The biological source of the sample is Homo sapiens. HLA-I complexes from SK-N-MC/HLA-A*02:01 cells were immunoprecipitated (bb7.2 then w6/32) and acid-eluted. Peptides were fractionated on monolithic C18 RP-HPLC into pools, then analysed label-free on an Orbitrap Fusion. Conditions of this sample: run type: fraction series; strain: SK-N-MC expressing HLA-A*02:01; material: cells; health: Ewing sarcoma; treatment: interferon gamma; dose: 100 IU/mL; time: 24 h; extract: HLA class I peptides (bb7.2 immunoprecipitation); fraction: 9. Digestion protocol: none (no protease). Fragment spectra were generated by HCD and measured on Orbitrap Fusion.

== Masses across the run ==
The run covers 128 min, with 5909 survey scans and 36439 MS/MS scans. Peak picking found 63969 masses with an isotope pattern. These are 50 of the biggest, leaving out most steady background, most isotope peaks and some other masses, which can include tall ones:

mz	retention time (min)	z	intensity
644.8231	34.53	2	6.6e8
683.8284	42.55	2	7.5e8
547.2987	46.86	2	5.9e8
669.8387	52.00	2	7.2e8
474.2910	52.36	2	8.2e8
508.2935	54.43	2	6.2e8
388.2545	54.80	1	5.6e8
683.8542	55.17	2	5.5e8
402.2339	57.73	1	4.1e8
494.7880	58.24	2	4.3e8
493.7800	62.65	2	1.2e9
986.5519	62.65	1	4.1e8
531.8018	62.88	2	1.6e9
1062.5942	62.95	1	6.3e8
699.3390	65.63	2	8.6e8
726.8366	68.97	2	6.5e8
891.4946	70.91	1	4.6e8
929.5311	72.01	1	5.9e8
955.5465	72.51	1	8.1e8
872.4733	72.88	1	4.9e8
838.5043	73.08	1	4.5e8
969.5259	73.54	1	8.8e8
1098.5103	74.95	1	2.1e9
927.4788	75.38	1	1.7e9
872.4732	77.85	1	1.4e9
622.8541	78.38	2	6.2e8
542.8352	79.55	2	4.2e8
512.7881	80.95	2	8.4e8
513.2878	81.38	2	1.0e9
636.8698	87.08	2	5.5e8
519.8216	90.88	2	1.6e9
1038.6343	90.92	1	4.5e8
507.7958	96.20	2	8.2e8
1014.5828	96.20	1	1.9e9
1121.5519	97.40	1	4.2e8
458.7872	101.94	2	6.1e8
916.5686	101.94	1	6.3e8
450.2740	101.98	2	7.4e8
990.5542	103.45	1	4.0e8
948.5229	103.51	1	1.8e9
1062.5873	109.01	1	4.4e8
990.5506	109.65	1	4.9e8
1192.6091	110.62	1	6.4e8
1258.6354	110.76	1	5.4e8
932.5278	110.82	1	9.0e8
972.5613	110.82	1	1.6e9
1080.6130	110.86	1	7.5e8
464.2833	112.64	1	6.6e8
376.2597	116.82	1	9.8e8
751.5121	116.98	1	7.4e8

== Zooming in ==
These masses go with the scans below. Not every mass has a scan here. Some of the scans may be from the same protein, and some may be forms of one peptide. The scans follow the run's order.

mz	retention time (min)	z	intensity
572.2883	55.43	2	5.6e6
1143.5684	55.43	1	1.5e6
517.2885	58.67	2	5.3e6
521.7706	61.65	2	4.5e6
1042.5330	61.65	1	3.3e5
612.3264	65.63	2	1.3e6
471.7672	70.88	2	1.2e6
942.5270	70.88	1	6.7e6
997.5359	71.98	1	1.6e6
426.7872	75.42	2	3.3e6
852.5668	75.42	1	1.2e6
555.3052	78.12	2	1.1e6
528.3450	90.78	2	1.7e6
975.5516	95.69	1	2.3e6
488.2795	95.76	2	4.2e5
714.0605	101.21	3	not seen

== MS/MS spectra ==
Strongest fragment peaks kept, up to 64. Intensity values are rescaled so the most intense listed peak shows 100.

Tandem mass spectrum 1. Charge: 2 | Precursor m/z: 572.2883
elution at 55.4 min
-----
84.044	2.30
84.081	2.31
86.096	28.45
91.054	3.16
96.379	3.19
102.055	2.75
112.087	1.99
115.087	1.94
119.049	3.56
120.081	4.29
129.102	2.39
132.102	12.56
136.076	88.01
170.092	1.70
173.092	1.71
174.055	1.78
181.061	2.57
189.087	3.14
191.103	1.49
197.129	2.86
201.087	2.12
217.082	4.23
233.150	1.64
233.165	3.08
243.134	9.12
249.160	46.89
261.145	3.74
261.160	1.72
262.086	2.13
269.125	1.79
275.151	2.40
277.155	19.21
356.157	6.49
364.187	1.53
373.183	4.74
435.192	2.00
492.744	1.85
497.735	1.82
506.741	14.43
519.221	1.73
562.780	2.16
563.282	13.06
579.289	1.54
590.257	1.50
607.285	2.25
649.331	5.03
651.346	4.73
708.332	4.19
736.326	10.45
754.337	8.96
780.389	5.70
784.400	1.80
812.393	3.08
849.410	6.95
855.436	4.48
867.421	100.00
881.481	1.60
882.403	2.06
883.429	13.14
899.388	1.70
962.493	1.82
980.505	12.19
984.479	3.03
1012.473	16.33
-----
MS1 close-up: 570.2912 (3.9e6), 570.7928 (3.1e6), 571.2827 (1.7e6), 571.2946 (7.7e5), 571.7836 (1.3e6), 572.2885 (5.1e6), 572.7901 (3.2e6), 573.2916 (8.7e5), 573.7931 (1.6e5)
Matched peaks:
- 132.102: y_1 +L
- 261.145: y_2 +E
- 651.346: y_5 +RYA
- 780.389: y_6 +E
- 867.421: y_7 +S
- 980.505: y_8 +L
- 277.155: b_2 +YL
- 364.187: b_3 +S
- 649.331: b_5 +ER
- 812.393: b_6 +Y
- 883.429: b_7 +A
- 1012.473: b_8 +E
- 506.741: b_8++
- 243.134: y_2-H2O
- 849.410: y_7-H2O
- 962.493: y_8-H2O
- 497.735: b_8-H2O++
- 249.160: a_2
- 784.400: a_6
- 855.436: a_7
- 984.479: a_8
- 563.282: precursor-H2O++
- 173.092: int. AE-CO
- 189.087: int. SE-CO
- 201.087: int. AE
- 217.082: int. SE
- 373.183: int. SER
- 84.044: imm(E-H2O)
- 86.096: imm(L/I)
- 102.055: imm(E)
- 112.087: imm(R-NH3)
- 136.076: imm(Y)
Sequences that fit:
#1 YLSERYAEL | almost certain, 99%
Protein: Immediate early response gene 5-like protein (IER5L, Q5T953)

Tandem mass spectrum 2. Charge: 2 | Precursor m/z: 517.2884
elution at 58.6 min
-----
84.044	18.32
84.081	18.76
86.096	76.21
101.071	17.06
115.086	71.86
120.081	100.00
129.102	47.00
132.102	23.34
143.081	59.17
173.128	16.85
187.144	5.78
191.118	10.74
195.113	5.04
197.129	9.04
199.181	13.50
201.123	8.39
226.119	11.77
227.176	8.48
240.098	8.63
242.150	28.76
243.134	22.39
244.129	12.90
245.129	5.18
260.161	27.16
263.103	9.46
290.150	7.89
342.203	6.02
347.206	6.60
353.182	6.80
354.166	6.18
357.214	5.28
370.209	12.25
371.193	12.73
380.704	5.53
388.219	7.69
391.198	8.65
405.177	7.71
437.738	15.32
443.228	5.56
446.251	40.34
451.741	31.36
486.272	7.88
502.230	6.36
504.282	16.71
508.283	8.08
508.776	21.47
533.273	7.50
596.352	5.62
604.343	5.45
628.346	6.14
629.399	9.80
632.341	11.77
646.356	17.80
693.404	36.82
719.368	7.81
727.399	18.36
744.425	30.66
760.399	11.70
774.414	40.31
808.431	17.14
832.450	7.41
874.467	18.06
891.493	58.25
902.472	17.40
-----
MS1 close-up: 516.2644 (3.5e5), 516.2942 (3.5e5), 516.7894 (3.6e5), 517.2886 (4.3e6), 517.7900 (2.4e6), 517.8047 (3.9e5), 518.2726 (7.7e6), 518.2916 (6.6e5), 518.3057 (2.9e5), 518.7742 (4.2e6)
Matched peaks:
- 132.102: y_1 +L
- 260.161: y_2 +Q
- 388.219: y_3 +Q
- 629.399: y_5 +KI
- 744.425: y_6 +D
- 891.493: y_7 +F
- 446.251: y_7++
- 143.081: b_2 +AA
- 290.150: b_3 +F
- 405.177: b_4 +D
- 533.273: b_5 +K
- 646.356: b_6 +I
- 774.414: b_7 +Q
- 902.472: b_8 +Q
- 451.741: b_8++
- 242.150: y_2-H2O
- 243.134: y_2-NH3
- 370.209: y_3-H2O
- 371.193: y_3-NH3
- 727.399: y_6-NH3
- 874.467: y_7-NH3
- 437.738: y_7-NH3++
- 628.346: b_6-H2O
- 443.228: b_8-NH3++
- 115.086: a_2
- 508.283: precursor-H2O++
- 508.776: precursor-NH3++
- 244.129: int. DK
- 263.103: int. FD
- 357.214: int. DKI
- 391.198: int. FDK
- 504.282: int. FDKI
- 84.044: imm(Q-NH3)
- 84.081: imm(K-NH3)
- 86.096: imm(L/I)
- 101.071: imm(Q)
- 120.081: imm(F)
Sequences that fit:
#1 AAFDKIQQL | almost certain, 99%
Protein: Cleavage and polyadenylation specificity factor subunit 2 (CPSF2, Q9P2I0)

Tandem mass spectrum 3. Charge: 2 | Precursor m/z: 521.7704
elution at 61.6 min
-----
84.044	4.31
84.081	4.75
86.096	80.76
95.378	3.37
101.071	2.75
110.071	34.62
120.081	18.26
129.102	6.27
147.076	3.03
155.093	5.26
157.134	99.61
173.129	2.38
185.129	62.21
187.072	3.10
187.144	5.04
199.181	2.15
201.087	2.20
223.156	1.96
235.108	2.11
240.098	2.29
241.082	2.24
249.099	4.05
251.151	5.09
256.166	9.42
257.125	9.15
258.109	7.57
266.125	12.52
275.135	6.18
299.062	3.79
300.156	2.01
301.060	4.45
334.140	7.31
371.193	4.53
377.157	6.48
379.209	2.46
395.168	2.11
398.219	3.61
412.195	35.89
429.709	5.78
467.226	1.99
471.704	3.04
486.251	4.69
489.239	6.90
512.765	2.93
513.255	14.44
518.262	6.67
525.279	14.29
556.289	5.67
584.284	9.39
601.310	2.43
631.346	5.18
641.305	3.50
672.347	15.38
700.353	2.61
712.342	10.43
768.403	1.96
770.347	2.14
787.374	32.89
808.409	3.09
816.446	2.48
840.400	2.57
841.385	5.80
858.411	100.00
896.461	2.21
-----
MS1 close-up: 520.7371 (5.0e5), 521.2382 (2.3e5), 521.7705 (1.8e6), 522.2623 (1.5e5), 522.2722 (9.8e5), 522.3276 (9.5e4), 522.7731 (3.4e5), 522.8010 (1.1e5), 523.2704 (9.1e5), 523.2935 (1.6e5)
Matched peaks:
- 147.076: y_1 +Q
- 275.135: y_2 +Q
- 412.195: y_3 +H
- 525.279: y_4 +I
- 672.347: y_5 +F
- 787.374: y_6 +D
- 858.411: y_7 +A
- 429.709: y_7++
- 486.251: y_8++ +L
- 185.129: b_2 +AL
- 256.166: b_3 +A
- 371.193: b_4 +D
- 518.262: b_5 +F
- 631.346: b_6 +I
- 768.403: b_7 +H
- 896.461: b_8 +Q
- 257.125: y_2-H2O
- 258.109: y_2-NH3
- 395.168: y_3-NH3
- 770.347: y_6-NH3
- 840.400: y_7-H2O
- 841.385: y_7-NH3
- 157.134: a_2
- 512.765: precursor-H2O++
- 513.255: precursor-NH3++
- 187.072: int. AD
- 223.156: int. IH-CO
- 251.151: int. IH
- 266.125: int. HQ
- 300.156: int. LAD
- 334.140: int. ADF
- 379.209: int. IHQ
- 398.219: int. FIH
- 84.044: imm(Q-NH3)
- 86.096: imm(L/I)
- 101.071: imm(Q)
- 110.071: imm(H)
- 120.081: imm(F)
Sequences that fit:
#1 ALADFIHQQ | almost certain, 99%
Protein: Exosome complex component 10 (EXOSC10, Q01780)

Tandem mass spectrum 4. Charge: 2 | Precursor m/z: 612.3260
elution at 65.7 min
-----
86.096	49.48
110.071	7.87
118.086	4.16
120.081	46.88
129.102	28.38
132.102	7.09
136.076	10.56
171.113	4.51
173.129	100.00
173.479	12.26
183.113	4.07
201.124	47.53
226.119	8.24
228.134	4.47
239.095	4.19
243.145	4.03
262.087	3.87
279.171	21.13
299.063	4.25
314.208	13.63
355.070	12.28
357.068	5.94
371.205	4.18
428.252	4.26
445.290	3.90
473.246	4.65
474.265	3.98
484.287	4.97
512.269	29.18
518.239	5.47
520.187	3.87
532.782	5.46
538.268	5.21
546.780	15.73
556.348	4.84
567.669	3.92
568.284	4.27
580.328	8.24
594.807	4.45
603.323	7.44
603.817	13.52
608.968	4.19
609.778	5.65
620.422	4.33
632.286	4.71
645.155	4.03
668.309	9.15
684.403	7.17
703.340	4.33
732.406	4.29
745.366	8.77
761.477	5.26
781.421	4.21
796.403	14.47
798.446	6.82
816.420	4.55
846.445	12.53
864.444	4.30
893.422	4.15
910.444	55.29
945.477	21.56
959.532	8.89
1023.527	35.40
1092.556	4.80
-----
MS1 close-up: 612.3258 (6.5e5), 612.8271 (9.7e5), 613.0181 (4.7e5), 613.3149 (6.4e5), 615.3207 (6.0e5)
Matched peaks:
- 132.102: y_1 +L
- 279.171: y_2 +F
- 668.309: y_6
- 796.403: y_7 +K
- 910.444: y_8 +N
- 1023.527: y_9 +L
- 512.269: y_9++
- 201.124: b_2 +SL
- 314.208: b_3 +L
- 428.252: b_4 +N
- 556.348: b_5 +K
- 684.403: b_6 +Q
- 798.446: b_8 +GG
- 945.477: b_9 +M(ox)
- 473.246: b_9++
- 1092.556: b_10 +F
- 546.780: b_10++
- 732.406: y_7-CH4SO
- 846.445: y_8-CH4SO
- 893.422: y_8-NH3
- 959.532: y_9-CH4SO
- 183.113: b_2-H2O
- 781.421: b_8-NH3
- 538.268: b_10-NH3++
- 173.129: a_2
- 580.328: precursor-CH4SO++
- 603.323: precursor-H2O++
- 603.817: precursor-NH3++
- 228.134: int. LN
- 243.145: int. NK
- 262.087: int. GGM(ox)
- 371.205: int. NKQ
- 484.287: int. LNKQ
- 86.096: imm(L/I)
- 120.081: imm(F)
Sequences that fit:
#1 SLLNKQGGM(ox)FL | almost certain, 99%
Protein: Heat shock 70 kDa protein 13 (HSPA13, P48723)

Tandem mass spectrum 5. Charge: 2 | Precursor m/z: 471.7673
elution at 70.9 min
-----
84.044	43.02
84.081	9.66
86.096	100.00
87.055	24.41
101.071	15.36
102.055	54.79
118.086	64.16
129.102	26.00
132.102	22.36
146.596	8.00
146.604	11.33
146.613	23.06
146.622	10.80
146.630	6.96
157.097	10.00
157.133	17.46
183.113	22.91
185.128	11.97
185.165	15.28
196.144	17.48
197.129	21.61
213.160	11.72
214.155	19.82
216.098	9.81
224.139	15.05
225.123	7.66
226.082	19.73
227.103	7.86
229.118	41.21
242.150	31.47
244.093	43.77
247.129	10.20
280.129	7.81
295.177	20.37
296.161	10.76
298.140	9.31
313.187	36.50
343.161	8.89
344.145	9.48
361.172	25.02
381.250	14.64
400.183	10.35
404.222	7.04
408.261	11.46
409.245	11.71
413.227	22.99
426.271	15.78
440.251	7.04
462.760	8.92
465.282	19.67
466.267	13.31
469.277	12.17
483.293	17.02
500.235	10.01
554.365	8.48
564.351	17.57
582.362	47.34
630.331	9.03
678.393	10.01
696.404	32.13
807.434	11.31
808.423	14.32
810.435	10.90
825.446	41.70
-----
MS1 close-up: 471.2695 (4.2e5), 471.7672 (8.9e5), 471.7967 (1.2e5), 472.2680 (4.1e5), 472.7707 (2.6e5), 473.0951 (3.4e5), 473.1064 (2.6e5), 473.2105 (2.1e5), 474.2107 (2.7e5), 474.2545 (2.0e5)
Matched peaks:
- 118.086: y_1 +V
- 247.129: y_2 +E
- 361.172: y_3 +N
- 242.150: b_2 +QL
- 313.187: b_3 +A
- 426.271: b_4 +I
- 483.293: b_5 +G
- 582.362: b_6 +V
- 696.404: b_7 +N
- 825.446: b_8 +E
- 229.118: y_2-H2O
- 343.161: y_3-H2O
- 344.145: y_3-NH3
- 500.235: y_5-NH3
- 224.139: b_2-H2O
- 225.123: b_2-NH3
- 295.177: b_3-H2O
- 296.161: b_3-NH3
- 408.261: b_4-H2O
- 409.245: b_4-NH3
- 465.282: b_5-H2O
- 466.267: b_5-NH3
- 564.351: b_6-H2O
- 678.393: b_7-H2O
- 807.434: b_8-H2O
- 808.423: b_8-NH3
- 101.071: a_1
- 214.155: a_2
- 554.365: a_6
- 462.760: precursor-H2O++
- 129.102: int. GV-CO
- 157.097: int. GV
- 157.133: int. LA-CO
- 185.128: int. LA
- 216.098: int. NE-CO
- 226.082: int. NE-H2O
- 244.093: int. NE
- 400.183: int. GVNE
- 84.044: imm(E-H2O)
- 86.096: imm(L/I)
- 87.055: imm(N)
- 102.055: imm(E)
Sequences that fit:
#1 QLAIGVNEV | almost certain, 99%
Protein: Ribonuclease P protein subunit p38 (RPP38, P78345)

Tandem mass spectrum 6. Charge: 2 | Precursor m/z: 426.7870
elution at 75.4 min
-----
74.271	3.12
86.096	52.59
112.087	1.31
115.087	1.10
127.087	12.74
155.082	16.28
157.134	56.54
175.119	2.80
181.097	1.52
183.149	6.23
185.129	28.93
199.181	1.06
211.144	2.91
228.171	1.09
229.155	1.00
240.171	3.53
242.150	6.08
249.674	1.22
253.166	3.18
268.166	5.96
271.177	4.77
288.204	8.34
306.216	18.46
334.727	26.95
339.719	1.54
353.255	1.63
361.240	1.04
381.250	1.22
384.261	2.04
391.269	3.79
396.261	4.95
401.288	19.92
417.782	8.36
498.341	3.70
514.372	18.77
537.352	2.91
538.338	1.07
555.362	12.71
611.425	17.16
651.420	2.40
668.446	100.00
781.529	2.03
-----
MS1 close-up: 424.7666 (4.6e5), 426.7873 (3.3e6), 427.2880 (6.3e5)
Matched peaks:
- 288.204: y_2 +RL
- 401.288: y_3 +L
- 514.372: y_4 +I
- 611.425: y_5 +P
- 306.216: y_5++
- 668.446: y_6 +G
- 334.727: y_6++
- 781.529: y_7 +L
- 391.269: y_7++
- 185.129: b_2 +AL
- 242.150: b_3 +G
- 361.240: b_7++
- 271.177: y_2-NH3
- 384.261: y_3-NH3
- 651.420: y_6-NH3
- 157.134: a_2
- 417.782: precursor-H2O++
- 127.087: int. GP-CO
- 155.082: int. GP
- 183.149: int. PI-CO
- 211.144: int. PI
- 268.166: int. LGP
- 381.250: int. LGPI
- 86.096: imm(L/I)
- 112.087: imm(R-NH3)
Sequences that fit:
#1 ALGPILRL | almost certain, 99%
Protein: Major facilitator superfamily domain-containing protein 9 (MFSD9, Q8NBP5)

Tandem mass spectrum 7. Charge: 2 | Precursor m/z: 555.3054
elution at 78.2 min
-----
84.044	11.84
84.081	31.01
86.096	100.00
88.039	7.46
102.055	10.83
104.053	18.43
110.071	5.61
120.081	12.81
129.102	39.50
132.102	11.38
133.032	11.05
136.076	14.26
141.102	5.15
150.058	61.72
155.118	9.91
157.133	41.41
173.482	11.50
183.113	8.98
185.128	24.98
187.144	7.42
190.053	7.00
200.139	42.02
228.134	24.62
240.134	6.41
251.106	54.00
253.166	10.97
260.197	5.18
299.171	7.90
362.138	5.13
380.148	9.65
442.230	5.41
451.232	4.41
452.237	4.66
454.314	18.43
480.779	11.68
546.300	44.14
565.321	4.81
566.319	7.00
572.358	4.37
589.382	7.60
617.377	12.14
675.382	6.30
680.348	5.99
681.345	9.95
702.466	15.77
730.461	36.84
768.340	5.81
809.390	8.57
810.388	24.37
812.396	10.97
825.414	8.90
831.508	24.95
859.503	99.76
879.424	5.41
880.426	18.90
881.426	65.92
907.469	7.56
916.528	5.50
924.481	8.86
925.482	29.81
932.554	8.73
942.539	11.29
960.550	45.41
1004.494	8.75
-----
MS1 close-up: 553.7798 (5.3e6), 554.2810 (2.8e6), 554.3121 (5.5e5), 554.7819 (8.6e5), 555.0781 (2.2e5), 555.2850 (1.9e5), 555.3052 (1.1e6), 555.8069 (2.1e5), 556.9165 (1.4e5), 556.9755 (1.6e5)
Matched peaks:
- 150.058: y_1 +M
- 251.106: y_2 +T
- 380.148: y_3 +E
- 812.396: y_6 +RYL
- 925.482: y_7 +I
- 185.128: b_2 +AL
- 454.314: b_4 +IR
- 617.377: b_5 +Y
- 730.461: b_6 +L
- 859.503: b_7 +E
- 960.550: b_8 +T
- 480.779: b_8++
- 362.138: y_3-H2O
- 907.469: y_7-H2O
- 942.539: b_8-H2O
- 157.133: a_2
- 589.382: a_5
- 702.466: a_6
- 831.508: a_7
- 932.554: a_8
- 546.300: precursor-H2O++
- 84.044: imm(E-H2O)
- 86.096: imm(L/I)
- 102.055: imm(E)
- 104.053: imm(M)
- 136.076: imm(Y)
Sequences that fit:
#1 ALIRYLETM | almost certain, 99%
Protein: PI-PLC X domain-containing protein 1 (PLCXD1, Q9NUJ7)

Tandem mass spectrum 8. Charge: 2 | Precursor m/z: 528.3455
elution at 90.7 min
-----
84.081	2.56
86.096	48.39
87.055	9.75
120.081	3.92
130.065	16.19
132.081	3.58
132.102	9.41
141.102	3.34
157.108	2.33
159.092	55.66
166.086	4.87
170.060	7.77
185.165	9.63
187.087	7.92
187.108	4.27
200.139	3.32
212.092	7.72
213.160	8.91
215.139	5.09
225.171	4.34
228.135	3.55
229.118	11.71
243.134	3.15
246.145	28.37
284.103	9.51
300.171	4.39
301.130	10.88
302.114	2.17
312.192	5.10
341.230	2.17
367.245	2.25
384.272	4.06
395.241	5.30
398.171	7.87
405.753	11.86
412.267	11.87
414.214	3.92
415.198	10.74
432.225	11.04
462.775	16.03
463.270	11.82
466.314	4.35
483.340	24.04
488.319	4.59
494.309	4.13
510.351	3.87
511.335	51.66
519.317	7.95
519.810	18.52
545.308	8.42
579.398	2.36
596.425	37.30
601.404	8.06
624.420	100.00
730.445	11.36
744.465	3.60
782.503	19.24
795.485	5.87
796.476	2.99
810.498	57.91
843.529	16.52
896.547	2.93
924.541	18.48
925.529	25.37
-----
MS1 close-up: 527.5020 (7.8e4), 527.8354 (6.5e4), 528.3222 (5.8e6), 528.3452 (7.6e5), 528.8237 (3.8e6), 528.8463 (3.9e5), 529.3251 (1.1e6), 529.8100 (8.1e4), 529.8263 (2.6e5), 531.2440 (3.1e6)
Matched peaks:
- 132.102: y_1 +L
- 488.319: y_4 +SRI
- 601.404: y_5 +I
- 730.445: y_6 +E
- 843.529: y_7 +L
- 213.160: b_2 +VL
- 185.165: a_2
- 86.096: imm(L/I)
Sequences that fit:
#1 VLLEISRIL | highly likely, 90%
Protein: Mitotic-spindle organizing protein 1 (MZT1, Q08AG7)
Further peaks fit a co-eluting peptide: RLAAVLWNL, 2+, precursor 528.32. Ions: y_2 246.145, b_3 341.230, b_4 412.267, y_3 432.225, b_5 511.335, y_4 545.308, b_6 624.420, b_7 810.498, b_8 924.541

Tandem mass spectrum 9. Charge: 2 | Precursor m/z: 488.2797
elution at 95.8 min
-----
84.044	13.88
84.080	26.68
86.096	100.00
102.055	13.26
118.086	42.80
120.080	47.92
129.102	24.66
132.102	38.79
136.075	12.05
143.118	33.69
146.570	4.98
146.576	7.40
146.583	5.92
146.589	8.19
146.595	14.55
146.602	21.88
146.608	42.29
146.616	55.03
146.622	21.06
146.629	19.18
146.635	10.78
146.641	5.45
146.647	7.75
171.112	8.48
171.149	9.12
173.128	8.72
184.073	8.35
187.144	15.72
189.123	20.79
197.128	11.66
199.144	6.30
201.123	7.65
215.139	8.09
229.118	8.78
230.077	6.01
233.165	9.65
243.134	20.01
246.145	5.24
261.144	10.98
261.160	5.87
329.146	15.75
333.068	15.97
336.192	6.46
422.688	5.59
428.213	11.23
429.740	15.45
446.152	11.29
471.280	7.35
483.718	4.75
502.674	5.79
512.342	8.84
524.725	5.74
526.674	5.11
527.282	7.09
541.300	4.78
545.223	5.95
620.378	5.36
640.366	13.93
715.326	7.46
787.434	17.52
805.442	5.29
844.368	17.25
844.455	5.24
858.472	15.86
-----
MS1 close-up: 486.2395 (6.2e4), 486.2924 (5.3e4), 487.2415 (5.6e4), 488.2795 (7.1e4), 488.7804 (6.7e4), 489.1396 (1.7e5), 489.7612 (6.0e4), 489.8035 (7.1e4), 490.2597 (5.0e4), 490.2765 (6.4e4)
Matched peaks:
- 118.086: y_1 +V
- 189.123: y_2 +A
- 336.192: y_3 +F
- 199.144: b_2 +VV
- 428.213: b_4 +ND
- 527.282: b_5 +V
- 640.366: b_6 +L
- 787.434: b_7 +F
- 858.472: b_8 +A
- 171.112: y_2-H2O
- 171.149: a_2
- 329.146: int. VND
- 86.096: imm(L/I)
- 120.080: imm(F)
Sequences that fit:
#1 VVNDVLFAV | highly likely, 90%
#2 ALENIVFAV | less likely, 10%
Another sequence also explains some of the peaks.
Protein: GSK3B-interacting protein (GSKIP, Q9P0R6)

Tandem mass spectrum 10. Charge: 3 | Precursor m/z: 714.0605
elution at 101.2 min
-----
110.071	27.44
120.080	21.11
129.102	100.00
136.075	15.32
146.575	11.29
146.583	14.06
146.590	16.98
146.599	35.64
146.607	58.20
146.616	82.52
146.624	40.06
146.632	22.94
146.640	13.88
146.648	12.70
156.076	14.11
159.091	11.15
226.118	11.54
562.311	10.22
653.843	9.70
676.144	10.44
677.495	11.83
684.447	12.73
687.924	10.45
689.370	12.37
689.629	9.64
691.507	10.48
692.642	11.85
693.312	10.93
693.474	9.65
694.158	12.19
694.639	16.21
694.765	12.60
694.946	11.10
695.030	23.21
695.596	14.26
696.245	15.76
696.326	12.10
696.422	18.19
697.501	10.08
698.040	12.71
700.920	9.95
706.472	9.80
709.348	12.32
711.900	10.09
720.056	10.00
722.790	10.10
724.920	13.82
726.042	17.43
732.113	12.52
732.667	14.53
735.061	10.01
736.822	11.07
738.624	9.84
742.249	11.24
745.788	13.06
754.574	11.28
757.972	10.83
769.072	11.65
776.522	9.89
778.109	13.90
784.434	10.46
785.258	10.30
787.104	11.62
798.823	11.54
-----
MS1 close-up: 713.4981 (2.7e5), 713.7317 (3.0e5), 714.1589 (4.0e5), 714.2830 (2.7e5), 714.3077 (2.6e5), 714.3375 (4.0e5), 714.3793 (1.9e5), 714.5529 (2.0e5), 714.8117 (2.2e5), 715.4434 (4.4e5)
Matched peaks: no assignments
Sequences that fit: no reliable match

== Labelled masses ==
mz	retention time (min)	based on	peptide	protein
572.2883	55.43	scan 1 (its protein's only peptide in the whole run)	YLSERYAEL	IER5L (rests on one peptide)
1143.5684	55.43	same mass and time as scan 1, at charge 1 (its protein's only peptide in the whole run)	YLSERYAEL	IER5L (rests on one peptide)
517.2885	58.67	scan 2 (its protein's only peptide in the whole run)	AAFDKIQQL	CPSF2 (rests on one peptide)
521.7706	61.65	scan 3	ALADFIHQQ	EXOSC10
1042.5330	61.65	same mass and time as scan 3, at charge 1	ALADFIHQQ	EXOSC10
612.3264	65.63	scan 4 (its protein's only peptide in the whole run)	SLLNKQGGM(ox)FL	HSPA13 (rests on one peptide)
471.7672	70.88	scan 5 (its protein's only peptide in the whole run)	QLAIGVNEV	RPP38 (rests on one peptide)
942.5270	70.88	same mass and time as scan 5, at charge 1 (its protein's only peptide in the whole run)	QLAIGVNEV	RPP38 (rests on one peptide)
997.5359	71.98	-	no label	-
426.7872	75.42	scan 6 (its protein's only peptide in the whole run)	ALGPILRL	MFSD9 (rests on one peptide)
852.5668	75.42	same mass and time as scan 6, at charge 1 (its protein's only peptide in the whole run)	ALGPILRL	MFSD9 (rests on one peptide)
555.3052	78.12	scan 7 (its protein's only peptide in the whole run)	ALIRYLETM	PLCXD1 (rests on one peptide)
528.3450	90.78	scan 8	VLLEISRIL	MZT1
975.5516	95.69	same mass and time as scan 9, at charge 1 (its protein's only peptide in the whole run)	VVNDVLFAV	GSKIP (rests on one peptide)
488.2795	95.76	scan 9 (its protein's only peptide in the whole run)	VVNDVLFAV	GSKIP (rests on one peptide)
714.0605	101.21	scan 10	no label	-